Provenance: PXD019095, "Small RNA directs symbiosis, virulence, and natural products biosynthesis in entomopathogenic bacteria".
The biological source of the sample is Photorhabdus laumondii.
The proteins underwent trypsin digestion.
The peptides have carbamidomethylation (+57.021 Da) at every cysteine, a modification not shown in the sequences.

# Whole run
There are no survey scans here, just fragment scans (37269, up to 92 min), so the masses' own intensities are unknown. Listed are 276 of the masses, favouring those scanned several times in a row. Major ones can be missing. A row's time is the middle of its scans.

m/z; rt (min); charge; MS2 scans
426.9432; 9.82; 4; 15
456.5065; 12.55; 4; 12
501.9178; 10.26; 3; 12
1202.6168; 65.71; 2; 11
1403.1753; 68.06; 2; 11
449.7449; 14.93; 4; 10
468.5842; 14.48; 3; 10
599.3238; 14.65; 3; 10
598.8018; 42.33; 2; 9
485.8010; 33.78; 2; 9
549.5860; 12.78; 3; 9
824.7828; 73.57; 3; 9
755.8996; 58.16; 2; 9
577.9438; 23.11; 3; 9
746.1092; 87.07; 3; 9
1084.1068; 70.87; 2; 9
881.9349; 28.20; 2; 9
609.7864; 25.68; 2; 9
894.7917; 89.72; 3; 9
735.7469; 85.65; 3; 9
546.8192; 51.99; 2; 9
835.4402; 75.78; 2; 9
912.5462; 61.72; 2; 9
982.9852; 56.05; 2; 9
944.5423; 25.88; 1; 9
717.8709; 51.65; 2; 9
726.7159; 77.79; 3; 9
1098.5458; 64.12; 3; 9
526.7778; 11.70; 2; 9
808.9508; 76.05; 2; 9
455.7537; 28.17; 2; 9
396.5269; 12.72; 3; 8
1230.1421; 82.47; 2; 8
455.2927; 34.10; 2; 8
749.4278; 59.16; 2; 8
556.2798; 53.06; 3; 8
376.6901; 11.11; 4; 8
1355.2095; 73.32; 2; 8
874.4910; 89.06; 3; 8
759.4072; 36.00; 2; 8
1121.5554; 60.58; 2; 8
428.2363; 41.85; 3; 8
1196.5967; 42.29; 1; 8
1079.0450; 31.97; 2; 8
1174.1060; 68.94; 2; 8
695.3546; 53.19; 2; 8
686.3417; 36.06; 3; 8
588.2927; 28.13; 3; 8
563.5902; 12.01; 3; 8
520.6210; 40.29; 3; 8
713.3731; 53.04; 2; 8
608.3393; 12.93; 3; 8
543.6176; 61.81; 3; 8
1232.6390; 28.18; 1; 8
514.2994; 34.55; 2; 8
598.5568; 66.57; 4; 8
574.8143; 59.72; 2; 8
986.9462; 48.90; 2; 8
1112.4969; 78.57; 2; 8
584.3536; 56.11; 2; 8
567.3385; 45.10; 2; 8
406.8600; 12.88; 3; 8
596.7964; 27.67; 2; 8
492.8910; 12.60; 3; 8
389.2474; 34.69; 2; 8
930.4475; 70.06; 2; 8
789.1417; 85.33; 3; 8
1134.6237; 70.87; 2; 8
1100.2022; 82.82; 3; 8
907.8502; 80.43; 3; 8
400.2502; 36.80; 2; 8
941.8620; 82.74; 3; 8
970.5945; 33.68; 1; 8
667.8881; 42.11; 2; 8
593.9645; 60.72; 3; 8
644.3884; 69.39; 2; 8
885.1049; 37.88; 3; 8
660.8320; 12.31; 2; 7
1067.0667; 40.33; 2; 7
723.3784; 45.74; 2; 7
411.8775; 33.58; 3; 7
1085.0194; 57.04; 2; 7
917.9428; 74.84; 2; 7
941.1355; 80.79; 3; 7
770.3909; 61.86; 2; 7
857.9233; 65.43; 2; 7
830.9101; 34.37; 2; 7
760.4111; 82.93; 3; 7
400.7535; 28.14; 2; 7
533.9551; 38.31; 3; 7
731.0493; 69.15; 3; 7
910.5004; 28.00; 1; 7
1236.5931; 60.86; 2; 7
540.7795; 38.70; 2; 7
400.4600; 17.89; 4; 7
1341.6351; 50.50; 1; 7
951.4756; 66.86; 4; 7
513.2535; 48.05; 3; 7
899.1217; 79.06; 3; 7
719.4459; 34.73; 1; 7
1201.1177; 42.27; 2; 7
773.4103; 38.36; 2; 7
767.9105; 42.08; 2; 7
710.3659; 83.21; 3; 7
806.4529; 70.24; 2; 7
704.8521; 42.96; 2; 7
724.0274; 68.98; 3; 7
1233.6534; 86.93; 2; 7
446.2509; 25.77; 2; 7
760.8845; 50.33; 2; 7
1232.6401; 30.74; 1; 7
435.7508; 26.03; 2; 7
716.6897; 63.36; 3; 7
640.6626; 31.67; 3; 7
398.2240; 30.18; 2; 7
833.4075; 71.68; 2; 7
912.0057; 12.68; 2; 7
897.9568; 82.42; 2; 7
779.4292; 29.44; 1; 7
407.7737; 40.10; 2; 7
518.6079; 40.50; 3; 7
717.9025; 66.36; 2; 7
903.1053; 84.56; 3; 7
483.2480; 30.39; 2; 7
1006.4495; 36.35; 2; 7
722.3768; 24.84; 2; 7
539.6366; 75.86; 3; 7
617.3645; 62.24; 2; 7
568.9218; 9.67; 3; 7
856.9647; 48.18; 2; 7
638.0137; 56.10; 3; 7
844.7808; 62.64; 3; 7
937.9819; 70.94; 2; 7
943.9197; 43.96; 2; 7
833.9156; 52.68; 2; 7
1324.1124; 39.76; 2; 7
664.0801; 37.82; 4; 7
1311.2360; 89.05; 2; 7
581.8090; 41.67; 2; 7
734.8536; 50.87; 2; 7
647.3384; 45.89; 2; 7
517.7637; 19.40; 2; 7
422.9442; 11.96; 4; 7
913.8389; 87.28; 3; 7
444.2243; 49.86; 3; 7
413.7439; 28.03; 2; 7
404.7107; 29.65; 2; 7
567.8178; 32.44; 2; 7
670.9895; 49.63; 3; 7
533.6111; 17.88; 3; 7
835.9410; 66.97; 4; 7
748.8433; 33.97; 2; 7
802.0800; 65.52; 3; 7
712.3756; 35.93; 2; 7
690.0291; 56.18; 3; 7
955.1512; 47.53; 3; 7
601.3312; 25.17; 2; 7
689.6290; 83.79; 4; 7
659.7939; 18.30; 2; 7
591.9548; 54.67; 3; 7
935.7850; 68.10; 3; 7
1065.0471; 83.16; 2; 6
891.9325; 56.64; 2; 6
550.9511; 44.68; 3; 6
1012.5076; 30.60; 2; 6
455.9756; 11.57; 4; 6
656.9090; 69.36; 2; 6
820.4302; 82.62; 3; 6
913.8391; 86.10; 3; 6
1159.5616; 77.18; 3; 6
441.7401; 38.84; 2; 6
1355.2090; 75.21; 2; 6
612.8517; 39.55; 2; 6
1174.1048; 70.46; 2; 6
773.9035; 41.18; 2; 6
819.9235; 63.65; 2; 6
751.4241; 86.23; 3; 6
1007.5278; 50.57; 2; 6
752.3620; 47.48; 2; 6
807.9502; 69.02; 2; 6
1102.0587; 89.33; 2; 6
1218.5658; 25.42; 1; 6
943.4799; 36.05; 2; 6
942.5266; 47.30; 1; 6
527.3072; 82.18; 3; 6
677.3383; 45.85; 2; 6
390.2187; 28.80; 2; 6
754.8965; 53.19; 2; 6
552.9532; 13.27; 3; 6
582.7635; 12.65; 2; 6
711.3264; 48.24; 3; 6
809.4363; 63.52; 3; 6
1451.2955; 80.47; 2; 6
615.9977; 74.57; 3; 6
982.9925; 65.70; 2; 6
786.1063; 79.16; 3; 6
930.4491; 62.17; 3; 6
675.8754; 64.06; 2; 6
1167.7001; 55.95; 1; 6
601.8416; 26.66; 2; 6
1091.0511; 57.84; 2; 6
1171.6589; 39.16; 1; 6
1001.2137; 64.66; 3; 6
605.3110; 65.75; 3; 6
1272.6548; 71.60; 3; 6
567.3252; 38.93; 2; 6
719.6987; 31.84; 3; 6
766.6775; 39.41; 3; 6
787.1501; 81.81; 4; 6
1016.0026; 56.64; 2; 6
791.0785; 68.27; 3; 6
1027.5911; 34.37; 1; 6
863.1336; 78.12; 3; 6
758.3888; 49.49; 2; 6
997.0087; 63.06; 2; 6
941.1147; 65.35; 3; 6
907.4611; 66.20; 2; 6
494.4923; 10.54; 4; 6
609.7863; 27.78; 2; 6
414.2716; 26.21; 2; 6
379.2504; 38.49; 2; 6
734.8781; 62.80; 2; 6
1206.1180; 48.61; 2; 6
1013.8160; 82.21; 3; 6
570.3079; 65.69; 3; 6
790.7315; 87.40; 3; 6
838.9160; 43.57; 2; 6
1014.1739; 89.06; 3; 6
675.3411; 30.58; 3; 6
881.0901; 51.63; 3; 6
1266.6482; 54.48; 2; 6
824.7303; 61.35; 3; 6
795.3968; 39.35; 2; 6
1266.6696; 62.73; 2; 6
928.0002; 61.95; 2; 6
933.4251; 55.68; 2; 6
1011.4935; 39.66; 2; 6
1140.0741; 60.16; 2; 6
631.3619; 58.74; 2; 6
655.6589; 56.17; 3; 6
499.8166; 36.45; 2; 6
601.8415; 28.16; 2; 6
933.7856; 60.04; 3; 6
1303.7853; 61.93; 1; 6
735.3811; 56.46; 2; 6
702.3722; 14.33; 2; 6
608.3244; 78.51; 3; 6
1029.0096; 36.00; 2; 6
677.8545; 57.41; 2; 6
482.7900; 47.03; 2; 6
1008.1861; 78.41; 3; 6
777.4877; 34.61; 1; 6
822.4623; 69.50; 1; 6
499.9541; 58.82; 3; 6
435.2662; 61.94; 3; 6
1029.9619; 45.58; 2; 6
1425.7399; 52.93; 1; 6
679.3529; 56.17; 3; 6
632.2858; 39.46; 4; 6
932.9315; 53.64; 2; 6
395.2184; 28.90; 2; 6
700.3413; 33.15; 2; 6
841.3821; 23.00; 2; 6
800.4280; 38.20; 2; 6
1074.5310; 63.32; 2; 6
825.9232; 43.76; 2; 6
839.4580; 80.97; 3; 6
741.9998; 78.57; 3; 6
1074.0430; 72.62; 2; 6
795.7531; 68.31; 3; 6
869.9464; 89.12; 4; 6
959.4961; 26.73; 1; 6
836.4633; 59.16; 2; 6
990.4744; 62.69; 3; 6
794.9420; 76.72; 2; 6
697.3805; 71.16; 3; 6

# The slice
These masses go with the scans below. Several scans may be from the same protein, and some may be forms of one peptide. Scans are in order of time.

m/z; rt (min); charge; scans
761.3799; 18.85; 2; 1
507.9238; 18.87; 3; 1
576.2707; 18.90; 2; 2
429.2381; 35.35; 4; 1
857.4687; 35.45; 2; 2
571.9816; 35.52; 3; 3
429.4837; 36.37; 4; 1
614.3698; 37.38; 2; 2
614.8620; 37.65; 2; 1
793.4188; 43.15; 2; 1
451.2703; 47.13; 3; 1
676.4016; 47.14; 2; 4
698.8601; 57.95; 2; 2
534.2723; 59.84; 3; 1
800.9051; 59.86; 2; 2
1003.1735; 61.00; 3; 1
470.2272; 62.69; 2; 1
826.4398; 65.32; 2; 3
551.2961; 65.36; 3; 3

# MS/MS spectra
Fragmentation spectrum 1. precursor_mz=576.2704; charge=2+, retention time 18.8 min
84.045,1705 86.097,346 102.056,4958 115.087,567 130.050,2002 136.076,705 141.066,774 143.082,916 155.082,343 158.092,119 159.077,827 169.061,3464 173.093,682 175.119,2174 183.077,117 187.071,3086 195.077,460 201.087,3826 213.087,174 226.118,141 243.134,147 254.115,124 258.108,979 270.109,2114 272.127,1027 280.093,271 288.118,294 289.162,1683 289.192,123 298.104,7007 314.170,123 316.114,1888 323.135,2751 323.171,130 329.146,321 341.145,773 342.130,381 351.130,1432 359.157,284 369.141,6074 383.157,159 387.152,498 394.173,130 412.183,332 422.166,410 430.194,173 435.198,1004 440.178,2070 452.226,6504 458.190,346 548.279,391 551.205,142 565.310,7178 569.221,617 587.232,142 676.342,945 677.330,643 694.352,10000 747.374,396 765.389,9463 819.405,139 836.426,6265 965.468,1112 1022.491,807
Best match: EGEAAEIYNR
Conf.: 99%
Other candidates: nothing close
Source protein: Transporter substrate-binding domain-containing protein (GPY51_18500, A0A6L9JT05)
Fragment annotation: {"y5": 694.352, "y6": 765.389, "y4": 565.310, "b3-H2O": 298.104, "y3": 452.226, "y7": 836.426, "b4-H2O": 369.141, "a1": 102.056, "int EA": 201.087, "b2-H2O": 169.061, "b2": 187.071, "y1": 175.119, "b5-H2O": 440.178, "b3": 316.114, "immonium E-H2O": 84.045, "y2": 289.162, "y8": 965.468, "int EAA": 272.127, "y3-NH3": 435.198, "int GEA": 258.108, "y5-H2O": 676.342, "int AA": 143.082, "a2": 159.077, "y9": 1022.491, "immonium Y": 136.076, "int EA-CO": 173.093, "y5-NH3": 677.330, "b6-H2O": 569.221, "int AA-CO": 115.087, "b4": 387.152, "y6-H2O": 747.374, "y4-NH3": 548.279, "b5": 458.190, "immonium L/I": 86.097, "int GEAA": 329.146, "a3": 288.118, "a4": 359.157, "a5": 430.194, "int EI": 243.134, "b6": 587.232, "y7-NH3": 819.405, "int EAA-H2O": 254.115, "int AEI": 314.170, "y1-NH3": 158.092, "int EA-H2O": 183.077}

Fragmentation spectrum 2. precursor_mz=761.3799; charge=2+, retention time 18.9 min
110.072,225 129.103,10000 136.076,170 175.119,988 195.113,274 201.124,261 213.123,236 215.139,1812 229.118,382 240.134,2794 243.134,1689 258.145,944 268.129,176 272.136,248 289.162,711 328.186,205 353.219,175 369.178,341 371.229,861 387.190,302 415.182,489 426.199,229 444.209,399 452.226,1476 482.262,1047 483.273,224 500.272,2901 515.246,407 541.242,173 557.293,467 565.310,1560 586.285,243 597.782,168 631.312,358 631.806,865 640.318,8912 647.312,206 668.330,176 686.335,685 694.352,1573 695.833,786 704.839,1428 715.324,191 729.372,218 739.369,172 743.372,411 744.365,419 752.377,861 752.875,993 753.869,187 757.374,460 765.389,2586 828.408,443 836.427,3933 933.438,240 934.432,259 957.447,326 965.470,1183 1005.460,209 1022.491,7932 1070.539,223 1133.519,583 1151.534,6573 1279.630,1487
Relative to scan 1, the neutral mass is about 370.22 Da heavier. Recurring here: that scan's y2, y3, y4, y5, y6, y7, y8 and y9. Moved by the same mass: that scan's b2 to 557.293 (b5 here), b3 to 686.335 (b6 here), b4 to 757.374 (b7 here), b5 to 828.408 (b8 here), b6 to 957.447 (b9 here).
Best match: LEKEGEAAEIYNR
Conf.: 99%
Other candidates: nothing close
Source protein: Transporter substrate-binding domain-containing protein (GPY51_18500, A0A6L9JT05)
Fragment annotation: {"y11^2": 640.318, "y9": 1022.491, "y10": 1151.534, "y7": 836.427, "b4": 500.272, "int EK-H2O": 240.134, "y6": 765.389, "a2": 215.139, "b2": 243.134, "y5": 694.352, "y4": 565.310, "y11": 1279.630, "y3": 452.226, "y12^2": 704.839, "y8": 965.470, "b4-H2O": 482.262, "prec-NH3^2": 752.875, "y1": 175.119, "int EK": 258.145, "y11-NH3^2": 631.806, "b3": 371.229, "prec-H2O^2": 752.377, "y12-H2O^2": 695.833, "y2": 289.162, "b6": 686.335, "y10-H2O": 1133.519, "b5": 557.293, "b7": 757.374, "b8": 828.408, "int EKEG": 444.209, "y11-H2O^2": 631.312, "int EKE-H2O": 369.178, "b9": 957.447, "int EKE": 387.190, "y2-NH3": 272.136, "b4-H2O iso1": 483.273, "b10": 1070.539, "a7": 729.372, "y9-NH3": 1005.460, "b6-H2O": 668.330, "b3-H2O": 353.219, "b7-H2O": 739.369, "immonium Y": 136.076}

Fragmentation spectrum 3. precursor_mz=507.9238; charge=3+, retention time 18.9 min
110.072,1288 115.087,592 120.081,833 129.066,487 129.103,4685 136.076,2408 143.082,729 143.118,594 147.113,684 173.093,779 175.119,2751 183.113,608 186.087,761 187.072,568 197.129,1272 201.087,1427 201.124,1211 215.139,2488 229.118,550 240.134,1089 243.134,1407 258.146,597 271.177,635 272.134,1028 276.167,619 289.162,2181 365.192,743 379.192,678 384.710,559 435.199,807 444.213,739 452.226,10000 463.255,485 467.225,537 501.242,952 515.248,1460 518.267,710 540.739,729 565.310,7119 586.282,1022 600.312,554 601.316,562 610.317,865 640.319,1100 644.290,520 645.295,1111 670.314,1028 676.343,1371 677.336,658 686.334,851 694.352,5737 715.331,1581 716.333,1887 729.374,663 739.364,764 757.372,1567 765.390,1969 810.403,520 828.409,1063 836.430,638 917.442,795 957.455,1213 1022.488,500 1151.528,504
The same neutral mass as scan 2, in a different charge state and at about the same time. Shared peaks include scan 2's y3, y4, y5, y6, y7, y9, y10 and y11^2.
Best match: LEKEGEAAEIYNR
Conf.: 99%
Other candidates: nothing close
Source protein: Transporter substrate-binding domain-containing protein (GPY51_18500, A0A6L9JT05)
Fragment annotation: {"y3": 452.226, "y4": 565.310, "y5": 694.352, "y1": 175.119, "a2": 215.139, "immonium Y": 136.076, "y2": 289.162, "y6": 765.390, "b7": 757.372, "int EA": 201.087, "b2": 243.134, "y5-H2O": 676.343, "b9": 957.455, "y11^2": 640.319, "int EK-H2O": 240.134, "b8": 828.409, "y2-NH3": 272.134, "b6": 686.334, "y3-NH3": 435.199, "int EA-CO": 173.093, "b7-H2O": 739.364, "int EKEG": 444.213, "int AA": 143.082, "b7^2": 379.192, "a7": 729.374, "y5-H2O iso1": 677.336, "y7": 836.430, "int EK": 258.146, "int AA-CO": 115.087, "int EG": 187.072, "b8-H2O": 810.403, "y10": 1151.528, "y9": 1022.488}
Likely also present: SREQVDAEFATSGK/3 at m/z 508.92, with y1 147.113, y5 463.255, b4 501.242, b5 600.312, y6 610.317, b6 715.331

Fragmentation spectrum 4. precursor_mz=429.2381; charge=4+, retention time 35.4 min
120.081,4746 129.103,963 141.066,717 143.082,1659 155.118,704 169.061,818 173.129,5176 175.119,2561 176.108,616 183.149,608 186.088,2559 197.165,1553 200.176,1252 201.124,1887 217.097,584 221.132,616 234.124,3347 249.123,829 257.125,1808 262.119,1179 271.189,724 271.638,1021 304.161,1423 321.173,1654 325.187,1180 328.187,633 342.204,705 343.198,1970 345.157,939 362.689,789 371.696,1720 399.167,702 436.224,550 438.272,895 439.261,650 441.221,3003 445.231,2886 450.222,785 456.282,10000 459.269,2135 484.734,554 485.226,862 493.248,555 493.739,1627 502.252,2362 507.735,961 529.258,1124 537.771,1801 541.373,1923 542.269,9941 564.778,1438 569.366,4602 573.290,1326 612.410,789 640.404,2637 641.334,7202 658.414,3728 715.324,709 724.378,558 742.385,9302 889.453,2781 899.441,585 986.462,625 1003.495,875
Best match: KVDLIAANFTVTHER
Conf.: 99%
Other candidates: nothing close
Source protein: Transporter substrate-binding domain-containing protein (GPY51_18500, A0A6L9JT05)
Fragment annotation: {"b4": 456.282, "y4": 542.269, "y6": 742.385, "y5": 641.334, "int TV-CO": 173.129, "immonium F": 120.081, "b5": 569.366, "int NF-CO": 234.124, "y3": 441.221, "y7^2": 445.231, "y7": 889.453, "b6": 640.404, "y1": 175.119, "int AN": 186.088, "y8^2": 502.252, "b3": 343.198, "a5": 541.373, "int TV": 201.124, "int AAN": 257.125, "y9^2": 537.771, "y6^2": 371.696, "int AA": 143.082, "y5^2": 321.173, "y8-NH3^2": 493.739, "y10-NH3^2": 564.778, "y2": 304.161, "y10^2": 573.290, "a2": 200.176, "b3-H2O": 325.187, "int NF": 262.119, "y9-NH3^2": 529.258, "y4^2": 271.638, "b4-H2O": 438.272, "y8": 1003.495, "int FT": 249.123, "y6-H2O^2": 362.689, "a6": 612.410, "int DLI": 342.204, "int VDL": 328.187, "y8-NH3": 986.462, "int FT-CO": 221.132, "y6-H2O": 724.378, "y8-H2O^2": 493.248, "y7-H2O^2": 436.224}

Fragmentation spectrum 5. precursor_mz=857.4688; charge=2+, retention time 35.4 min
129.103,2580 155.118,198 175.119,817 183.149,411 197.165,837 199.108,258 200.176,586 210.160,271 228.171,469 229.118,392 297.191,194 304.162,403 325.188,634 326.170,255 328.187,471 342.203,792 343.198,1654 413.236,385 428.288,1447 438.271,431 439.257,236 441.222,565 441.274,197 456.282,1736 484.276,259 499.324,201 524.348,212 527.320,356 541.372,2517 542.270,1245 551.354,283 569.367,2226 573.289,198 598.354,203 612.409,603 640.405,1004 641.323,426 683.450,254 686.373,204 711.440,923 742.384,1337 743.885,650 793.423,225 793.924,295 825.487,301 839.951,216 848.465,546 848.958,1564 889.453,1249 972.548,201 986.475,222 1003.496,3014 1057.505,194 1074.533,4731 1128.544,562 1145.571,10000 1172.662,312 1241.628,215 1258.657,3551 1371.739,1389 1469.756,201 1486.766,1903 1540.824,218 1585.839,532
Same neutral mass as scan 4, in a different charge state and at about the same time. Recurring here: that scan's y1, y2, y3, y4, y6, y7, y8 and y10^2.
Best match: KVDLIAANFTVTHER
Conf.: 99%
Other candidates: nothing close
Source protein: Transporter substrate-binding domain-containing protein (GPY51_18500, A0A6L9JT05)
Fragment annotation: {"y10": 1145.571, "y9": 1074.533, "y11": 1258.657, "y8": 1003.496, "a5": 541.372, "b5": 569.367, "y13": 1486.766, "b4": 456.282, "b3": 343.198, "prec-NH3^2": 848.958, "a4": 428.288, "y12": 1371.739, "y6": 742.384, "y7": 889.453, "y4": 542.270, "b6": 640.405, "b7": 711.440, "y1": 175.119, "int DLI": 342.203, "y13^2": 743.885, "b3-H2O": 325.188, "a6": 612.409, "a2": 200.176, "y3": 441.222, "y10-NH3": 1128.544, "prec-H2O^2": 848.465, "y14": 1585.839, "int VDL": 328.187, "b2": 228.171, "b4-H2O": 438.271, "y2": 304.162, "int DL": 229.118, "int DLIA": 413.236, "b11": 1172.662, "b8": 825.487, "y14^2 iso1": 793.924, "b5-H2O": 551.354, "b2-H2O": 210.160, "b3-NH3": 326.170, "a7": 683.450, "b4-NH3": 439.257, "y14^2": 793.423, "y8-NH3": 986.475, "y11-NH3": 1241.628, "y12^2": 686.373, "b9": 972.548, "y10^2": 573.289, "int VDLI": 441.274, "y9-NH3": 1057.505}

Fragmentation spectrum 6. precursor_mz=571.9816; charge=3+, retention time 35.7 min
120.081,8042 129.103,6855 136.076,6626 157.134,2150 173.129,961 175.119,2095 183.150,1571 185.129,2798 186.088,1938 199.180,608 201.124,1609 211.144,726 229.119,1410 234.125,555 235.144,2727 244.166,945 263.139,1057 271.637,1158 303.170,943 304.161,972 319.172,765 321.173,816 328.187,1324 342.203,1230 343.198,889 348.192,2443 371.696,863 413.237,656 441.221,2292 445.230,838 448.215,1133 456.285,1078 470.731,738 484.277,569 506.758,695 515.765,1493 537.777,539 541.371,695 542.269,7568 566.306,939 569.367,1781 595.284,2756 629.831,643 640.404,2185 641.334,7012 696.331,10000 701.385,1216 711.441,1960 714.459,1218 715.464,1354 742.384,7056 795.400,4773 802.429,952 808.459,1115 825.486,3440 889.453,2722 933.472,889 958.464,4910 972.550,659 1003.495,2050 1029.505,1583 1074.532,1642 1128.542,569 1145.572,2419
The same neutral mass as scan 5, in a different charge state and at about the same time. Shared peaks include that scan's y2, y3, y4, y6, y7, y8, y9 and y10.
Best match: KVDLIAANFTVTHER
Conf.: 99%
Other candidates: nothing close
Source protein: Transporter substrate-binding domain-containing protein (GPY51_18500, A0A6L9JT05)
Fragment annotation: {"immonium F": 120.081, "y4": 542.269, "y6": 742.384, "y5": 641.334, "b8": 825.486, "int IA": 185.129, "y7": 889.453, "int FTV": 348.192, "y10": 1145.572, "y3": 441.221, "b6": 640.404, "int IA-CO": 157.134, "y1": 175.119, "y8": 1003.495, "b7": 711.441, "int AN": 186.088, "b5": 569.367, "y9": 1074.532, "int TV": 201.124, "int DL": 229.119, "int VDL": 328.187, "int DLI": 342.203, "y4^2": 271.637, "b8-NH3": 808.459, "b4": 456.285, "y2": 304.161, "int TV-CO": 173.129, "prec-NH3^3": 566.306, "b3": 343.198, "y6^2": 371.696, "y7^2": 445.230, "y5^2": 321.173, "b2-NH3": 211.144, "a5": 541.371, "b9": 972.550, "int DLIA": 413.237, "y11^2": 629.831, "y10-NH3": 1128.542}

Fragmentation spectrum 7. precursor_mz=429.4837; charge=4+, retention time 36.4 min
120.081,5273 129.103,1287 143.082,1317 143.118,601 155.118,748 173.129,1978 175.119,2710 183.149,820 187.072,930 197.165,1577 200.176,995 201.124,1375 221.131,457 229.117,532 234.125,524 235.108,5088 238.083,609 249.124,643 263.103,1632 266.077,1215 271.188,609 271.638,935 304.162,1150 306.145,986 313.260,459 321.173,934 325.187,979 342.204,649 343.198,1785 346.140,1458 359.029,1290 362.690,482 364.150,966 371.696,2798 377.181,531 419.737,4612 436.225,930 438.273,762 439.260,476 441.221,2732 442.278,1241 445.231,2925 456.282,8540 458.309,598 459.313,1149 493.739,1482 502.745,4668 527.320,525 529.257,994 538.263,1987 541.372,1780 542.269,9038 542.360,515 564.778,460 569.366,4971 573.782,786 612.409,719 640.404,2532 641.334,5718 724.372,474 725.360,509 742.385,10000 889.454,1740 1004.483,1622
Against scan 4, this peptide measures about 0.98 Da heavier. Shared peaks include scan 4's y4, y4^2, y5, y5^2, y6, y6^2, y7 and y7^2. Shifted by that mass, divided by the ion's charge: scan 4's y8 to 1004.483, y8^2 to 502.745, y9^2 to 538.263, y10^2 to 573.782.
Best match: KVDLIAAN(deam)FTVTHER
Conf.: 99%
Other candidates: nothing close
Source protein: Transporter substrate-binding domain-containing protein (GPY51_18500, A0A6L9JT05)
Fragment annotation: {"y6": 742.385, "y4": 542.269, "b4": 456.282, "y5": 641.334, "immonium F": 120.081, "int N(deam)F-CO": 235.108, "b5": 569.366, "y8^2": 502.745, "y7^2": 445.231, "y6^2": 371.696, "y3": 441.221, "y1": 175.119, "b6": 640.404, "y9^2": 538.263, "int TV-CO": 173.129, "b3": 343.198, "a5": 541.372, "y7": 889.454, "int N(deam)F": 263.103, "y8": 1004.483, "y8-H2O^2": 493.739, "int N(deam)FT-H2O": 346.140, "int TV": 201.124, "int AA": 143.082, "y2": 304.162, "a2": 200.176, "y9-H2O^2": 529.257, "b3-H2O": 325.187, "int N(deam)FT": 364.150, "y4^2": 271.638, "y5^2": 321.173, "int AN(deam)": 187.072, "y7-H2O^2": 436.225, "y10^2": 573.782, "b4-H2O": 438.273, "a6": 612.409, "int DLI": 342.204, "int FT": 249.124, "int DL": 229.117, "y6-NH3": 725.360, "y6-H2O^2": 362.690, "b4-NH3": 439.260, "y6-H2O": 724.372, "y10-H2O^2": 564.778, "int FT-CO": 221.131}

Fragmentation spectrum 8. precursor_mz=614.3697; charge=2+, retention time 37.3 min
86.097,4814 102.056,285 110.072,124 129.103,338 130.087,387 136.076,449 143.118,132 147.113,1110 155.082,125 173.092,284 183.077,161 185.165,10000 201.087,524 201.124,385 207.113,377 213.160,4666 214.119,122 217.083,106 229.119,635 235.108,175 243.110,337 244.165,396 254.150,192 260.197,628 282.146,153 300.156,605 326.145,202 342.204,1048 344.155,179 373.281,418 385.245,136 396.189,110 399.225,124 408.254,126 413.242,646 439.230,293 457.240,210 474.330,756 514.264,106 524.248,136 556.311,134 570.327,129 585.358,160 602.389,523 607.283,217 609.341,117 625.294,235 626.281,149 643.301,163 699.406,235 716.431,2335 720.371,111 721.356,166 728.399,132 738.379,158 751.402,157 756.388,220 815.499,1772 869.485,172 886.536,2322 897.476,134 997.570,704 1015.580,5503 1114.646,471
Best match: LVEAVNQTLLK
Conf.: 99%
Other candidates: nothing close
Source protein: Transporter substrate-binding domain-containing protein (GPY51_18500, A0A6L9JT05)
Fragment annotation: {"a2": 185.165, "y9": 1015.580, "immonium L/I": 86.097, "b2": 213.160, "y6": 716.431, "y8": 886.536, "y7": 815.499, "y1": 147.113, "b3": 342.204, "y4": 474.330, "y9-H2O": 997.570, "b4": 413.242, "int VE": 229.119, "y2": 260.197, "int VEA": 300.156, "int EA": 201.087, "y5": 602.389, "y10": 1114.646, "y3": 373.281, "y1-NH3": 130.087, "int VE-CO": 201.124, "y1-H2O": 129.103, "int NQ": 243.110, "immonium E": 102.056, "int EA-CO": 173.092, "y6-NH3": 699.406, "int NQTL": 457.240, "int NQT-H2O": 326.145, "int NQT": 344.155, "int EA-H2O": 183.077, "y5-NH3": 585.358, "int VEA-H2O": 282.146, "a4": 385.245, "y7^2": 408.254, "int VEAV": 399.225, "int VN": 214.119}

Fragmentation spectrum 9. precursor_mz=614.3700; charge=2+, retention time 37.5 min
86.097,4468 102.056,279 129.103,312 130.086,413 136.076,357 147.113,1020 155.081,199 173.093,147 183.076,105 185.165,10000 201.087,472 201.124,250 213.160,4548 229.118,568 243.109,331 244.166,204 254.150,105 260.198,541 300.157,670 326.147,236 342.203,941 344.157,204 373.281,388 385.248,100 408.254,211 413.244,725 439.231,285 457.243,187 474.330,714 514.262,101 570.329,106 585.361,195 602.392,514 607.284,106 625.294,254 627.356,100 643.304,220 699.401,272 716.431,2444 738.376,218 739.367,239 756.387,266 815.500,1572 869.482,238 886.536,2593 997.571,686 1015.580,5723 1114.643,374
Same precursor as scan 8 and at about the same time. Shared peaks include that scan's y4, y5, y6, y7, y7^2, y8, y9 and y10.
Best match: LVEAVNQTLLK
Conf.: 99%
Other candidates: nothing close
Source protein: Transporter substrate-binding domain-containing protein (GPY51_18500, A0A6L9JT05)
Fragment annotation: {"a2": 185.165, "y9": 1015.580, "b2": 213.160, "immonium L/I": 86.097, "y8": 886.536, "y6": 716.431, "y7": 815.500, "y1": 147.113, "b3": 342.203, "b4": 413.244, "y4": 474.330, "y9-H2O": 997.571, "int VEA": 300.157, "int VE": 229.118, "y2": 260.198, "y5": 602.392, "int EA": 201.087, "y1-NH3": 130.086, "y3": 373.281, "y10": 1114.643, "int NQ": 243.109, "y1-H2O": 129.103, "immonium E": 102.056, "y6-NH3": 699.401, "int VE-CO": 201.124, "int NQT-H2O": 326.147, "y7^2": 408.254, "int NQT": 344.157, "y5-NH3": 585.361, "int NQTL": 457.243, "int EA-CO": 173.093, "int EA-H2O": 183.076, "a4": 385.248}

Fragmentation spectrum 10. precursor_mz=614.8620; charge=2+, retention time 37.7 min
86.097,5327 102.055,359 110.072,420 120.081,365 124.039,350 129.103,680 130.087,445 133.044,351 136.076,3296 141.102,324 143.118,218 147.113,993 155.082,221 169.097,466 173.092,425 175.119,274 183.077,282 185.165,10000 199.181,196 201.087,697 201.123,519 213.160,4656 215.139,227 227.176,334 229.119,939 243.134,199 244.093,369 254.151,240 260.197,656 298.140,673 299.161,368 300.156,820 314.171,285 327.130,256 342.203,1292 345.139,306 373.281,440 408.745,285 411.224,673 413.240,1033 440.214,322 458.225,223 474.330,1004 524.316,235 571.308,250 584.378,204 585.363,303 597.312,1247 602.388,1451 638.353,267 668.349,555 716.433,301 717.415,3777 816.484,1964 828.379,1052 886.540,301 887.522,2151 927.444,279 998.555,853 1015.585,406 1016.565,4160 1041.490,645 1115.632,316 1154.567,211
Compared with scan 9, the neutral mass is about 0.98 Da heavier. Shared peaks include that scan's b2, b3, b4, y1, y2, y3, y4 and y5. Shifted by that mass, divided by the ion's charge: scan 9's y6 to 717.415, y7 to 816.484, y7^2 to 408.745, y8 to 887.522, y9 to 1016.565.
Best match: LVEAVN(deam)QTLLK
Conf.: 99%
Other candidates: nothing close
Source protein: Transporter substrate-binding domain-containing protein (GPY51_18500, A0A6L9JT05)
Fragment annotation: {"a2": 185.165, "immonium L/I": 86.097, "b2": 213.160, "y9": 1016.565, "y6": 717.415, "y8": 887.522, "y7": 816.484, "y5": 602.388, "b3": 342.203, "b4": 413.240, "y4": 474.330, "y1": 147.113, "int VE": 229.119, "y9-H2O": 998.555, "int VEA": 300.156, "int EA": 201.087, "y1-H2O": 129.103, "y2": 260.197, "int VE-CO": 201.123, "y1-NH3": 130.087, "y3": 373.281, "int EA-CO": 173.092, "int N(deam)Q": 244.093, "immonium E": 102.055, "int LL": 227.176, "y10": 1115.632, "int N(deam)QT": 345.139, "y5-NH3": 585.363, "y7^2": 408.745, "int EA-H2O": 183.077, "int N(deam)QT-H2O": 327.130, "int TL": 215.139, "int N(deam)QTL": 458.225, "y5-H2O": 584.378, "int LL-CO": 199.181}

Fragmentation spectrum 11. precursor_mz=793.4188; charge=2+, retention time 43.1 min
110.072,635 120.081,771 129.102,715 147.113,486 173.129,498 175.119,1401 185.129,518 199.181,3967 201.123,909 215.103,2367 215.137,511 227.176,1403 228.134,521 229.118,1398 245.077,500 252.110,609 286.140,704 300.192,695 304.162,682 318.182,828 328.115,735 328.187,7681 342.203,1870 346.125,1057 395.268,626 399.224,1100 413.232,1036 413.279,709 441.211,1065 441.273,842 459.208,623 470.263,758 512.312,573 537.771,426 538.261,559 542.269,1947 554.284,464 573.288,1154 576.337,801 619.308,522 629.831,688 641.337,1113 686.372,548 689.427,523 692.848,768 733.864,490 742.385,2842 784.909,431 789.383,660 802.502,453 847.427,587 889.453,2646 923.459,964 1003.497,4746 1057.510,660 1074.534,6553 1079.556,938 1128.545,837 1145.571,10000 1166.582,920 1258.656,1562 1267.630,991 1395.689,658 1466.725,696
Against scan 6, the neutral mass is about 128.10 Da lighter. Recurring here: scan 6's y4, y5, y6, y7, y8, y9, y10 and y11^2. Shifted by that mass: that scan's b3 to 215.103 (b2 here), b4 to 328.187 (b3 here), b5 to 441.273 (b4 here), b6 to 512.312 (b5 here).
Best match: VDLIAANFTVTHER
Conf.: 99%
Other candidates: nothing close
Source protein: Transporter substrate-binding domain-containing protein (GPY51_18500, A0A6L9JT05)
Fragment annotation: {"y10": 1145.571, "b3": 328.187, "y9": 1074.534, "y8": 1003.497, "int LI-CO": 199.181, "y6": 742.385, "y7": 889.453, "b2": 215.103, "y4": 542.269, "int DLI": 342.203, "y11": 1258.656, "int LI": 227.176, "y1": 175.119, "int DL": 229.118, "y10^2": 573.288, "y5": 641.337, "int TV": 201.123, "b4": 441.273, "y10-NH3": 1128.545, "immonium F": 120.081, "a4": 413.279, "a3": 300.192, "y11^2": 629.831, "y2": 304.162, "y9-NH3": 1057.510, "immonium H": 110.072, "b5": 512.312, "y12^2": 686.372, "int IA": 185.129, "int TV-CO": 173.129, "prec-NH3^2": 784.909, "y9^2": 537.771}

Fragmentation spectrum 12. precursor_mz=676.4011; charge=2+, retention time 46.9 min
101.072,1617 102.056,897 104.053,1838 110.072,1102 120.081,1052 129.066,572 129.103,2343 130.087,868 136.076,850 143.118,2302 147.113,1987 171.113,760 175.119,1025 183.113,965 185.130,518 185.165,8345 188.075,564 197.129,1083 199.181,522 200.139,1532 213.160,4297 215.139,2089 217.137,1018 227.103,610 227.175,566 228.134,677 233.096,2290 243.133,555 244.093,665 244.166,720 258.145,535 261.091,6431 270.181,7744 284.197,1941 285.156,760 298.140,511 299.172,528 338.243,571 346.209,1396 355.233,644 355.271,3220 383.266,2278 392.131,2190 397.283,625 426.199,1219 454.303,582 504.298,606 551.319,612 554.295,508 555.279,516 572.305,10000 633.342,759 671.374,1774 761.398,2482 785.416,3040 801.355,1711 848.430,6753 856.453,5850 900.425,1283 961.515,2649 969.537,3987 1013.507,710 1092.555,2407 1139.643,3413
Best match: LVGLLANVPEAQK
Conf.: 99%
Other candidates: nothing close
Source protein: Transporter substrate-binding domain-containing protein (GPY51_18500, A0A6L9JT05)
Fragment annotation: {"y5": 572.305, "a2": 185.165, "b3": 270.181, "y8": 856.453, "b2": 213.160, "y9": 969.537, "y11": 1139.643, "a4": 355.271, "y7": 785.416, "y1-H2O": 129.103, "int GL-CO": 143.118, "b4": 383.266, "y1": 147.113, "int GLL": 284.197, "y6": 671.374, "immonium Q": 101.072, "y3": 346.209, "int PEAQ": 426.199, "int VP": 197.129, "immonium E": 102.056, "y1-NH3": 130.087, "int GL": 171.113, "int ANV": 285.156, "int GLLA": 355.233, "int PE": 227.103, "int LL": 227.175, "y2-NH3": 258.145, "int LAN": 299.172, "int LL-CO": 199.181, "int LA": 185.130, "y5-NH3": 555.279, "int PEA": 298.140, "y5-H2O": 554.295}
Likely also present: MEMLSGAEMVVR/2 at m/z 676.82, with y1 175.119, b2 261.091, b3 392.131, y4 504.298, y5 633.342, y7 761.398, y8 848.430, y9 961.515, y10 1092.555

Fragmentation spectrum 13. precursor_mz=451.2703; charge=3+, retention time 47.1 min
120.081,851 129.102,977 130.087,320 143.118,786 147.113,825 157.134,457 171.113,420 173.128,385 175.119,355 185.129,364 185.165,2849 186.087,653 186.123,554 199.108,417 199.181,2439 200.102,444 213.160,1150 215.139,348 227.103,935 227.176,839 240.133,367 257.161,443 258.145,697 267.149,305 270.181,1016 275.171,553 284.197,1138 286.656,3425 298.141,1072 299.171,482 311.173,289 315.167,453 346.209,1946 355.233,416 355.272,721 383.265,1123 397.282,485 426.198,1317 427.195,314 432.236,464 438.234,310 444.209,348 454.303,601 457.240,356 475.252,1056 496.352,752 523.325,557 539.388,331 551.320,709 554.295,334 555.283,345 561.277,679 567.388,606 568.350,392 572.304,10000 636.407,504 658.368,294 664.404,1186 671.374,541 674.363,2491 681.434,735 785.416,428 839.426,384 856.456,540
Same neutral mass as scan 12, in a different charge state and at about the same time. The peaks in common include scan 12's b3, b4, y1, y3, y5, y6, y7 and y8.
Best match: LVGLLANVPEAQK
Conf.: 99%
Other candidates: nothing close
Source protein: Transporter substrate-binding domain-containing protein (GPY51_18500, A0A6L9JT05)
Fragment annotation: {"y5": 572.304, "y5^2": 286.656, "a2": 185.165, "int LL-CO": 199.181, "y3": 346.209, "int PEAQ": 426.198, "b7-NH3": 664.404, "b2": 213.160, "int GLL": 284.197, "b4": 383.265, "int PEA": 298.141, "y4": 475.252, "b3": 270.181, "y1-H2O": 129.102, "int PE": 227.103, "int LL": 227.176, "y1": 147.113, "int GL-CO": 143.118, "b5": 496.352, "b7": 681.434, "a4": 355.272, "y2-NH3": 258.145, "int AN": 186.087, "b6": 567.388, "y2": 275.171, "y6": 671.374, "y8": 856.456, "int LAN": 299.171, "int LA-CO": 157.134, "int AQ": 200.102, "y2-H2O": 257.161, "y7": 785.416, "int GL": 171.113, "int PE-CO": 199.108, "int GLLA": 355.233, "y8-NH3": 839.426, "int LA": 185.129, "y4-H2O": 457.240, "y5-NH3": 555.283, "y5-H2O": 554.295, "a6": 539.388, "y1-NH3": 130.087, "int PEAQ iso1": 427.195, "int NVP": 311.173}

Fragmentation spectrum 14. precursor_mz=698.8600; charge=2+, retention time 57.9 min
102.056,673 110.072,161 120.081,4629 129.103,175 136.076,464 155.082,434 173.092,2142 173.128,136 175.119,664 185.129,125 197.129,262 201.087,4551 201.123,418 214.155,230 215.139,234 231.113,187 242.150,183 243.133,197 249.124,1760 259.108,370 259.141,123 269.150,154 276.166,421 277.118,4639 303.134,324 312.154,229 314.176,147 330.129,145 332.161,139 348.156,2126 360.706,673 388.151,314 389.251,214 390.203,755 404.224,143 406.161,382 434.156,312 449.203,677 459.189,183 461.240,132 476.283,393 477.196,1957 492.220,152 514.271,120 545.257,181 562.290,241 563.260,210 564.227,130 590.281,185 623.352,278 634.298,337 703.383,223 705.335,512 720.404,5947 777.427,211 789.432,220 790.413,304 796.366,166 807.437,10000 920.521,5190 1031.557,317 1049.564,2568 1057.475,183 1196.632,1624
Best match: AEFEISPFSITR
Conf.: 99%
Other candidates: nothing close
Source protein: Transporter substrate-binding domain-containing protein (GPY51_18500, A0A6L9JT05)
Fragment annotation: {"y7": 807.437, "y6": 720.404, "y8": 920.521, "int EF": 277.118, "immonium F": 120.081, "b2": 201.087, "y9": 1049.564, "a2": 173.092, "b3": 348.156, "b4": 477.196, "int EF-CO": 249.124, "y10": 1196.632, "int FEI": 390.203, "a4": 449.203, "immonium E": 102.056, "y6^2": 360.706, "y1": 175.119, "y2": 276.166, "int IS": 201.123, "y4": 476.283, "int EFE": 406.161, "int EF-H2O": 259.108, "y9-H2O": 1031.557, "int EFE-H2O": 388.151, "y7-NH3": 790.413, "y5": 623.352, "int IT-H2O": 197.129, "a5": 562.290, "int IT": 215.139, "y6-NH3": 703.383, "y7-H2O": 789.432, "y3": 389.251, "int EI": 243.133, "b5": 590.281, "b4-H2O": 459.189, "y7^2": 404.224, "int SPF": 332.161, "int IS-CO": 173.128, "y2-NH3": 259.141}

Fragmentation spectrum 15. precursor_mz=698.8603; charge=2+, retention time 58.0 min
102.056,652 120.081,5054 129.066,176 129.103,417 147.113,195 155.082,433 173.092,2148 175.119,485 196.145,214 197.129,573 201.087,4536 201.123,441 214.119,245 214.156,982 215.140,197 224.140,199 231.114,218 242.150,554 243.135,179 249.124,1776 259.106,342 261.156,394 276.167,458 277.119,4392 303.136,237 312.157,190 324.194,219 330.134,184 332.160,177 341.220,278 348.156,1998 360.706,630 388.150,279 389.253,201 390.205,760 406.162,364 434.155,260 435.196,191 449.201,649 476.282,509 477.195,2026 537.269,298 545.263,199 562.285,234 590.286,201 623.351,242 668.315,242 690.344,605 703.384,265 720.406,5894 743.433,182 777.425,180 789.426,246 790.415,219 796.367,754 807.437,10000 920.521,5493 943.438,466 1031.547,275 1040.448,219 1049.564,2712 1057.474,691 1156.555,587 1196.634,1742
The same precursor as scan 14 and at about the same time. Shared peaks include scan 14's y4, y5, y6, y6^2, y7, y8, y9 and y10.
Best match: AEFEISPFSITR
Conf.: 99%
Other candidates: nothing close
Source protein: Transporter substrate-binding domain-containing protein (GPY51_18500, A0A6L9JT05)
Fragment annotation: {"y7": 807.437, "y6": 720.406, "y8": 920.521, "immonium F": 120.081, "b2": 201.087, "int EF": 277.119, "y9": 1049.564, "a2": 173.092, "b4": 477.195, "b3": 348.156, "int EF-CO": 249.124, "y10": 1196.634, "int FEI": 390.205, "immonium E": 102.056, "a4": 449.201, "y6^2": 360.706, "prec-NH3^2": 690.344, "int IT-H2O": 197.129, "y4": 476.282, "y1": 175.119, "y2": 276.167, "int IS": 201.123, "int EFE": 406.162, "int EF-H2O": 259.106, "int EFE-H2O": 388.150, "y9-H2O": 1031.547, "y6-NH3": 703.384, "y7-H2O": 789.426, "y5": 623.351, "a5": 562.285, "y7-NH3": 790.415, "b5": 590.286, "y3": 389.253, "int IT": 215.140, "int EI": 243.135, "int SPF": 332.160}

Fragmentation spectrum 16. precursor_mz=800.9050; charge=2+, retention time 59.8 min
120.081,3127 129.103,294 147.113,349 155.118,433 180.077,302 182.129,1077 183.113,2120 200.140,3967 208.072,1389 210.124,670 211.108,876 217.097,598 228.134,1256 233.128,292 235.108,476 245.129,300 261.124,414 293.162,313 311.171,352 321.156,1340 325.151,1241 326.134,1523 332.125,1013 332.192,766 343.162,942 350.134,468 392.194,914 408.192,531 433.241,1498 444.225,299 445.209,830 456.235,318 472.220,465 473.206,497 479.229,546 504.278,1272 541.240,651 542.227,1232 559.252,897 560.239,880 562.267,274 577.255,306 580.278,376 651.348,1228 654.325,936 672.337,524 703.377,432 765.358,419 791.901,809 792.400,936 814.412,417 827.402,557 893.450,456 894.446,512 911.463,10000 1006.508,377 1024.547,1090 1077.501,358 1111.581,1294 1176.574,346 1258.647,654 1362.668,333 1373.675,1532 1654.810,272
Best match: QVDFSIPYFATGQK
Conf.: 99%
Other candidates: nothing close
Source protein: Transporter substrate-binding domain-containing protein (GPY51_18500, A0A6L9JT05)
Fragment annotation: {"y8": 911.463, "a2": 200.140, "immonium F": 120.081, "y12": 1373.675, "b3-NH3": 326.134, "y4": 433.241, "y10": 1111.581, "y5": 504.278, "b2": 228.134, "b3-H2O": 325.151, "y6": 651.348, "y9": 1024.547, "int DFS-H2O": 332.125, "b3": 343.162, "prec-H2O^2 iso1": 792.400, "b5-H2O": 559.252, "b5-NH3": 560.239, "b2-NH3": 211.108, "prec-H2O^2": 791.901, "y3": 332.192, "b2-H2O": 210.124, "y11": 1258.647, "int FS-H2O": 217.097, "int PYFA": 479.229, "int PYF": 408.192, "b6-H2O": 672.337, "y8-H2O iso1": 894.446, "b4-NH3": 473.206, "int FS": 235.108, "int DFS": 350.134, "b4-H2O": 472.220, "y8-H2O": 893.450, "y7": 814.412, "int PY": 261.124, "int PYFAT": 580.278, "y1": 147.113, "y8^2": 456.235, "y1-H2O": 129.103, "int PY-CO": 233.128}

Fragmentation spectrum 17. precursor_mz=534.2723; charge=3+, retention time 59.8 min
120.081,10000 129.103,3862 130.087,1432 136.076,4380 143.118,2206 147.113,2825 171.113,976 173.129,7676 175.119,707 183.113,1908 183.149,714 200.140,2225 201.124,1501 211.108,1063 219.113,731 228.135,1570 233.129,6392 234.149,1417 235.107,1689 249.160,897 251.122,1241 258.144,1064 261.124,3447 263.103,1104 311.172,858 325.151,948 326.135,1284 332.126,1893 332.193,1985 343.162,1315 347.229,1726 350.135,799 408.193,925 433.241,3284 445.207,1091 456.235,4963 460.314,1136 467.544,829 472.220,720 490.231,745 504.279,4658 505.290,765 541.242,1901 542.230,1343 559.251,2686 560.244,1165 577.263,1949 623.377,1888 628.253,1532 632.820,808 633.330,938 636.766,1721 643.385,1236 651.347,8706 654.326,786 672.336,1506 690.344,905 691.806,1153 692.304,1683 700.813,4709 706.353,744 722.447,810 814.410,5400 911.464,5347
Same neutral mass as scan 16, in a different charge state and at about the same time. Recurring here: that scan's y1, y3, y4, y5, y6, y7, y8 and y8^2.
Best match: QVDFSIPYFATGQK
Conf.: 99%
Other candidates: nothing close
Source protein: Transporter substrate-binding domain-containing protein (GPY51_18500, A0A6L9JT05)
Fragment annotation: {"immonium F": 120.081, "y6": 651.347, "int SI-CO": 173.129, "int PY-CO": 233.129, "y7": 814.410, "y8": 911.464, "y8^2": 456.235, "y5": 504.279, "immonium Y": 136.076, "y1-H2O": 129.103, "int PY": 261.124, "y4": 433.241, "y1": 147.113, "b5-H2O": 559.251, "a2": 200.140, "y3": 332.193, "b5": 577.263, "int SI-H2O": 183.113, "int DFS-H2O": 332.126, "int FS": 235.107, "b2": 228.135, "b6-H2O": 672.336, "int SI": 201.124, "y1-NH3": 130.087, "b3": 343.162, "b3-NH3": 326.135, "b5-H2O iso1": 560.244, "int DF": 263.103, "y2-NH3": 258.144, "b2-NH3": 211.108, "b3-H2O": 325.151, "y6-H2O": 633.330, "int PYF": 408.193, "b6": 690.344, "int DFS": 350.135, "y5 iso1": 505.290, "b4": 490.231, "int FA": 219.113, "b4-H2O": 472.220}

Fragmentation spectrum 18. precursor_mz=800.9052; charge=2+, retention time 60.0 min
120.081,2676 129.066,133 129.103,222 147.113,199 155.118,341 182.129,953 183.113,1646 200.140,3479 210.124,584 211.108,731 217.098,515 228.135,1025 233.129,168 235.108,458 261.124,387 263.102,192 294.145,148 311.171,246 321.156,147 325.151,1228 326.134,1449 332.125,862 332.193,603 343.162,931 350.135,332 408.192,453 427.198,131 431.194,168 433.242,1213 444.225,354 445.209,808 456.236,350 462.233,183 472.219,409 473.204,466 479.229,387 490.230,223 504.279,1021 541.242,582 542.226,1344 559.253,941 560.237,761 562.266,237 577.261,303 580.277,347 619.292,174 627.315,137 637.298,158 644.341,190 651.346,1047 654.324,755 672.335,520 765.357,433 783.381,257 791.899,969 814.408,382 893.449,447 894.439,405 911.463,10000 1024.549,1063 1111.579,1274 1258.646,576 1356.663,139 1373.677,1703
Same precursor as scan 16 and at about the same time. Shared peaks include that scan's y6, y7, y8, y8^2, y9, y10, y11 and y12.
Best match: QVDFSIPYFATGQK
Conf.: 99%
Other candidates: nothing close
Source protein: Transporter substrate-binding domain-containing protein (GPY51_18500, A0A6L9JT05)
Fragment annotation: {"y8": 911.463, "a2": 200.140, "immonium F": 120.081, "y12": 1373.677, "b3-NH3": 326.134, "y10": 1111.579, "b3-H2O": 325.151, "y4": 433.242, "y9": 1024.549, "y6": 651.346, "b2": 228.135, "y5": 504.279, "prec-H2O^2": 791.899, "b5-H2O": 559.253, "b3": 343.162, "int DFS-H2O": 332.125, "b5-NH3": 560.237, "b2-NH3": 211.108, "y3": 332.193, "b2-H2O": 210.124, "y11": 1258.646, "b6-H2O": 672.335, "int FS-H2O": 217.098, "b4-NH3": 473.204, "int FS": 235.108, "int PYF": 408.192, "y8-H2O": 893.449, "b4-H2O": 472.219, "y8-NH3": 894.439, "int PY": 261.124, "int PYFA": 479.229, "y7": 814.408, "y8^2": 456.236, "int PYFAT": 580.277, "int DFS": 350.135, "b5": 577.261, "b4": 490.230, "y1-H2O": 129.103, "y1": 147.113, "int DF": 263.102, "a4": 462.233, "int PY-CO": 233.129, "int PYFATG": 637.298}

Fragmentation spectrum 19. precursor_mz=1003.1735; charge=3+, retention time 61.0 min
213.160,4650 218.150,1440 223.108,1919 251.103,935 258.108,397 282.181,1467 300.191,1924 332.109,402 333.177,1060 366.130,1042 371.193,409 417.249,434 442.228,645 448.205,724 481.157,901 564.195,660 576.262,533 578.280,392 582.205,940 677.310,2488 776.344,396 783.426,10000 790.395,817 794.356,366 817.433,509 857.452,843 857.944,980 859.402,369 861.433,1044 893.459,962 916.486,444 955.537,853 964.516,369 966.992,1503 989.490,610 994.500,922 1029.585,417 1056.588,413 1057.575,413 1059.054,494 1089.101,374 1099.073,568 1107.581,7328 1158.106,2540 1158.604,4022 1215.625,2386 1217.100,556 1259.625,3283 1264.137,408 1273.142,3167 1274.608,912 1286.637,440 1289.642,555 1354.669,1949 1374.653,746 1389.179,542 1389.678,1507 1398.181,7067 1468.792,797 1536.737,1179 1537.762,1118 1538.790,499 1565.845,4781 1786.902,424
Best match: VISYDDTPLAFAALRN(deam)GNVQAITQDDAK
Conf.: 95%
Other candidates: nothing close
Source protein: Transporter substrate-binding domain-containing protein (GPY51_18500, A0A6L9JT05)
Fragment annotation: {"y21^2": 1107.581, "y26^2": 1398.181, "b2": 213.160, "y22^2 iso1": 1158.604, "y12": 1259.625, "y24^2": 1273.142, "y22^2": 1158.106, "y6": 677.310, "y23^2": 1215.625, "y25^2": 1354.669, "b3": 300.191, "int SY-CO": 223.108, "y26-H2O^2 iso1": 1389.678, "y18^2": 966.992, "b3-H2O": 282.181, "y2": 218.150, "y3": 333.177, "y8": 861.433, "int SYD": 366.130, "y16^2": 857.944, "y17^2": 893.459, "int SY": 251.103, "int SYDD": 481.157, "y7": 790.395, "y13": 1374.653, "y4": 448.205, "y9": 989.490, "y21-NH3^2": 1099.073, "y26-H2O^2": 1389.179, "y5": 576.262, "b15^2": 817.433, "y20^2": 1059.054, "y24-H2O^2": 1264.137, "int DDT": 332.109, "b7-H2O": 776.344, "b5": 578.280, "b7": 794.356}

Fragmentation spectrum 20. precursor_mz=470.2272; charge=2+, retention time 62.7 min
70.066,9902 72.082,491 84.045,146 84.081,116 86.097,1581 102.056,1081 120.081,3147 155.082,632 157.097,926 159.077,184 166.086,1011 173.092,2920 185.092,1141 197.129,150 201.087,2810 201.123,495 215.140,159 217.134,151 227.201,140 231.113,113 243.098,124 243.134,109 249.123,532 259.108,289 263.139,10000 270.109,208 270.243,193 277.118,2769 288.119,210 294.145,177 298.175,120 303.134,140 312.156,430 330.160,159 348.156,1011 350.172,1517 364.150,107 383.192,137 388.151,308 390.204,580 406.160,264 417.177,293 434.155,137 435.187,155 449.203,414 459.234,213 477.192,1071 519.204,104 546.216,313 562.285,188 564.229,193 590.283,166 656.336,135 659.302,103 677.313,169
Compared with scan 14, this peptide measures about 457.27 Da lighter. Recurring here: that scan's b2, b3 and b5. Moved by the same mass: scan 14's y5 to 166.086 (y1 here), y6 to 263.139 (y2 here), y7 to 350.172 (y3 here).
Best match: AEFEISPF
Conf.: 99%
Other candidates: nothing close
Source protein: Transporter substrate-binding domain-containing protein (GPY51_18500, A0A6L9JT05)
Fragment annotation: {"y2": 263.139, "immonium P": 70.066, "immonium F": 120.081, "a2": 173.092, "b2": 201.087, "int EF": 277.118, "immonium L/I": 86.097, "y3": 350.172, "int SP": 185.092, "immonium E": 102.056, "b3": 348.156, "y1": 166.086, "int SP-CO": 157.097, "int FEI": 390.204, "int EF-CO": 249.123, "int IS": 201.123, "int EFE-H2O": 388.151, "int EF-H2O": 259.108, "int EFE": 406.160, "a5": 562.285, "b6": 677.313, "b5": 590.283, "int EI-CO": 215.140, "immonium E-H2O": 84.045, "int ISP": 298.175, "int EI": 243.134, "b6-H2O": 659.302}

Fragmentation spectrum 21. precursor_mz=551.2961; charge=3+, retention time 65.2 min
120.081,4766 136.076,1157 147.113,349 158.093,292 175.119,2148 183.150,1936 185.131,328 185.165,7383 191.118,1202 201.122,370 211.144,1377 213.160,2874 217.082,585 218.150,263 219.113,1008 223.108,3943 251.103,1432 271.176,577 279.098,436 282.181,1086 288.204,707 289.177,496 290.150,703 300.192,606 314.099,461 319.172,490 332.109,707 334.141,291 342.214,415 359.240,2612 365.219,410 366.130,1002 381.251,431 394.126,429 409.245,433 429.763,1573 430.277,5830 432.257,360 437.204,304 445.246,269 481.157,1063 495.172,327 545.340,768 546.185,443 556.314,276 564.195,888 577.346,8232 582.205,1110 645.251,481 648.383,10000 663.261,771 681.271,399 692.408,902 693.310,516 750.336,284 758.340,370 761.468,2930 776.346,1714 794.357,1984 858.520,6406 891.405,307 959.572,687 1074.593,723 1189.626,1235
Compared with scan 19, this peptide measures about 1355.63 Da lighter. Shared peaks include that scan's b2, b3 and b7. Shifted by that mass, divided by the ion's charge: that scan's y18^2 to 289.177 (y5^2 here), y21^2 to 429.763 (y8^2 here).
Best match: VISYDDTPLAFAALR
Conf.: 99%
Other candidates: nothing close
Source protein: Transporter substrate-binding domain-containing protein (GPY51_18500, A0A6L9JT05)
Fragment annotation: {"y6": 648.383, "y5": 577.346, "a2": 185.165, "y8": 858.520, "y4": 430.277, "immonium F": 120.081, "int SY-CO": 223.108, "y7": 761.468, "b2": 213.160, "y3": 359.240, "y1": 175.119, "b7": 794.357, "int PL-CO": 183.150, "b7-H2O": 776.346, "y8^2": 429.763, "int SY": 251.103, "int PL": 211.144, "y11": 1189.626, "int AF-CO": 191.118, "immonium Y": 136.076, "b3-H2O": 282.181, "int SYDD": 481.157, "int AF": 219.113, "int SYD": 366.130, "y10": 1074.593, "int DDT": 332.109, "y2": 288.204, "int AFA": 290.150, "y9": 959.572, "b3": 300.192, "int DT": 217.082, "y2-NH3": 271.176, "b6": 693.310, "y5^2": 289.177, "int DDT-H2O": 314.099, "int YD": 279.098, "int YDD": 394.126, "y3-NH3": 342.214, "int IS": 201.122, "int LA": 185.131, "int YDDT": 495.172, "b8": 891.405, "y1-NH3": 158.093, "b4-H2O": 445.246}

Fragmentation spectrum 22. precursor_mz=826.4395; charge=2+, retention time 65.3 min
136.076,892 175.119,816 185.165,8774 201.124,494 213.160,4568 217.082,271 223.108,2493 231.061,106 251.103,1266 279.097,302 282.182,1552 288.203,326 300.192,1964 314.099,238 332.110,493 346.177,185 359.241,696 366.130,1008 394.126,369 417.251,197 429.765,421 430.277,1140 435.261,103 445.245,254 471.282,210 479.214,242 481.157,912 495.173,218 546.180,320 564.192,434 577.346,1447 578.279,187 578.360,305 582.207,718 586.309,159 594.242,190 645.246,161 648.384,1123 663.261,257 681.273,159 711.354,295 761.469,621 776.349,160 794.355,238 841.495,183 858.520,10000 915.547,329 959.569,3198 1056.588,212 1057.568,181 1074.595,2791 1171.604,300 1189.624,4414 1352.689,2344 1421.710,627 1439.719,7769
Same neutral mass as scan 21, in a different charge state and at about the same time. The peaks in common include that scan's y5, y6, y7, y8, y8^2, y9, y10 and y11.
Best match: VISYDDTPLAFAALR
Conf.: 99%
Other candidates: nothing close
Source protein: Transporter substrate-binding domain-containing protein (GPY51_18500, A0A6L9JT05)
Fragment annotation: {"y8": 858.520, "a2": 185.165, "y13": 1439.719, "b2": 213.160, "y11": 1189.624, "y9": 959.569, "y10": 1074.595, "int SY-CO": 223.108, "y12": 1352.689, "b3": 300.192, "b3-H2O": 282.182, "y5": 577.346, "int SY": 251.103, "y4": 430.277, "y6": 648.384, "int SYD": 366.130, "int SYDD": 481.157, "immonium Y": 136.076, "y1": 175.119, "y3": 359.241, "y13-H2O": 1421.710, "y7": 761.469, "int IS": 201.124, "int DDT": 332.110, "y8^2": 429.765, "int YDD": 394.126, "y2": 288.203, "int YD": 279.097, "y11-H2O": 1171.604, "y13-H2O^2": 711.354, "int DT": 217.082, "b4-H2O": 445.245, "int ISYD": 479.214, "int DDT-H2O": 314.099, "b7": 794.355, "int YDDT": 495.173, "y10-H2O": 1056.588, "y9-H2O^2": 471.282, "b5": 578.279, "y8-NH3": 841.495, "y10-NH3": 1057.568, "b7-H2O": 776.349, "y11-H2O^2": 586.309, "int DD": 231.061}

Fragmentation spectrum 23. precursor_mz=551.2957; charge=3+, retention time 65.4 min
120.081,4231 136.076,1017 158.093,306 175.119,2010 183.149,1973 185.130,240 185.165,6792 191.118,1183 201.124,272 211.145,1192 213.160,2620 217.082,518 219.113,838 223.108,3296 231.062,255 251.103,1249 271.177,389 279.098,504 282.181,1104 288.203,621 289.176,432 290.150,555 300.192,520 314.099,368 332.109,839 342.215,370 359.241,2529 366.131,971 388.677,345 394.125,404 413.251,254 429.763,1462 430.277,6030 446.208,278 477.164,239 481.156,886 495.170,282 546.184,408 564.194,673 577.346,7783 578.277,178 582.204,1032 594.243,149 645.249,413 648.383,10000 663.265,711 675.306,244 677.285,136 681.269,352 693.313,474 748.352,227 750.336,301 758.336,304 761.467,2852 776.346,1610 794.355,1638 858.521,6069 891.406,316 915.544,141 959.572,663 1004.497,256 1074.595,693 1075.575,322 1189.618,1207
Same neutral mass as scan 22, at another charge and at about the same time. The peaks in common include scan 22's y5, y6, y7, y8, y8^2, y9, y10 and y11.
Best match: VISYDDTPLAFAALR
Conf.: 99%
Other candidates: nothing close
Source protein: Transporter substrate-binding domain-containing protein (GPY51_18500, A0A6L9JT05)
Fragment annotation: {"y6": 648.383, "y5": 577.346, "a2": 185.165, "y8": 858.521, "y4": 430.277, "immonium F": 120.081, "int SY-CO": 223.108, "y7": 761.467, "b2": 213.160, "y3": 359.241, "y1": 175.119, "int PL-CO": 183.149, "b7": 794.355, "b7-H2O": 776.346, "y8^2": 429.763, "int SY": 251.103, "y11": 1189.618, "int PL": 211.145, "int AF-CO": 191.118, "b3-H2O": 282.181, "immonium Y": 136.076, "int SYD": 366.131, "int SYDD": 481.156, "int DDT": 332.109, "int AF": 219.113, "y10": 1074.595, "y9": 959.572, "y2": 288.203, "int AFA": 290.150, "b3": 300.192, "int DT": 217.082, "int YD": 279.098, "b6": 693.313, "y5^2": 289.176, "int YDD": 394.125, "y2-NH3": 271.177, "y3-NH3": 342.215, "int DDT-H2O": 314.099, "b8": 891.406, "y1-NH3": 158.093, "int YDDT": 495.170, "int IS": 201.124, "b9": 1004.497, "int DD": 231.062, "y4-NH3": 413.251, "int LA": 185.130, "b5": 578.277}

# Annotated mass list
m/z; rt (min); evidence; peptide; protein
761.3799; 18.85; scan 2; LEKEGEAAEIYNR; Transporter substrate-binding domain-containing protein (A0A6L9JT05)
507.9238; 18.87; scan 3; LEKEGEAAEIYNR; Transporter substrate-binding domain-containing protein (A0A6L9JT05)
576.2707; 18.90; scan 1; EGEAAEIYNR; Transporter substrate-binding domain-containing protein (A0A6L9JT05)
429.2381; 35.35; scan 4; KVDLIAANFTVTHER; Transporter substrate-binding domain-containing protein (A0A6L9JT05)
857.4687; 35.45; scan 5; KVDLIAANFTVTHER; Transporter substrate-binding domain-containing protein (A0A6L9JT05)
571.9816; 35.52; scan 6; KVDLIAANFTVTHER; Transporter substrate-binding domain-containing protein (A0A6L9JT05)
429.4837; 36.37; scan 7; KVDLIAAN(deam)FTVTHER; Transporter substrate-binding domain-containing protein (A0A6L9JT05)
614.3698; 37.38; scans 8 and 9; LVEAVNQTLLK; Transporter substrate-binding domain-containing protein (A0A6L9JT05)
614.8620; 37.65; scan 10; LVEAVN(deam)QTLLK; Transporter substrate-binding domain-containing protein (A0A6L9JT05)
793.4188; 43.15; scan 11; VDLIAANFTVTHER; Transporter substrate-binding domain-containing protein (A0A6L9JT05)
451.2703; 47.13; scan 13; LVGLLANVPEAQK; Transporter substrate-binding domain-containing protein (A0A6L9JT05)
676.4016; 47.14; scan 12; LVGLLANVPEAQK; Transporter substrate-binding domain-containing protein (A0A6L9JT05)
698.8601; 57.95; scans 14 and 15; AEFEISPFSITR; Transporter substrate-binding domain-containing protein (A0A6L9JT05)
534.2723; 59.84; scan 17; QVDFSIPYFATGQK; Transporter substrate-binding domain-containing protein (A0A6L9JT05)
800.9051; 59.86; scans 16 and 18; QVDFSIPYFATGQK; Transporter substrate-binding domain-containing protein (A0A6L9JT05)
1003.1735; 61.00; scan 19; VISYDDTPLAFAALRN(deam)GNVQAITQDDAK; Transporter substrate-binding domain-containing protein (A0A6L9JT05)
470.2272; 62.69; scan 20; AEFEISPF; Transporter substrate-binding domain-containing protein (A0A6L9JT05)
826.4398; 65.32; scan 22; VISYDDTPLAFAALR; Transporter substrate-binding domain-containing protein (A0A6L9JT05)
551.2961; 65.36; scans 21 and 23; VISYDDTPLAFAALR; Transporter substrate-binding domain-containing protein (A0A6L9JT05)

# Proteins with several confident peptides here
- Scans 1, 2, 3, 4, 5, 6, 7, 8, 9, 10, 11, 12, 13, 14, 15, 16, 17, 18, 19, 20, 21, 22 and 23: 11 peptides of Transporter substrate-binding domain-containing protein (GPY51_18500, A0A6L9JT05). These scans cover residues 93-107, 110-123, 163-215 and 229-252 of its 278 residues.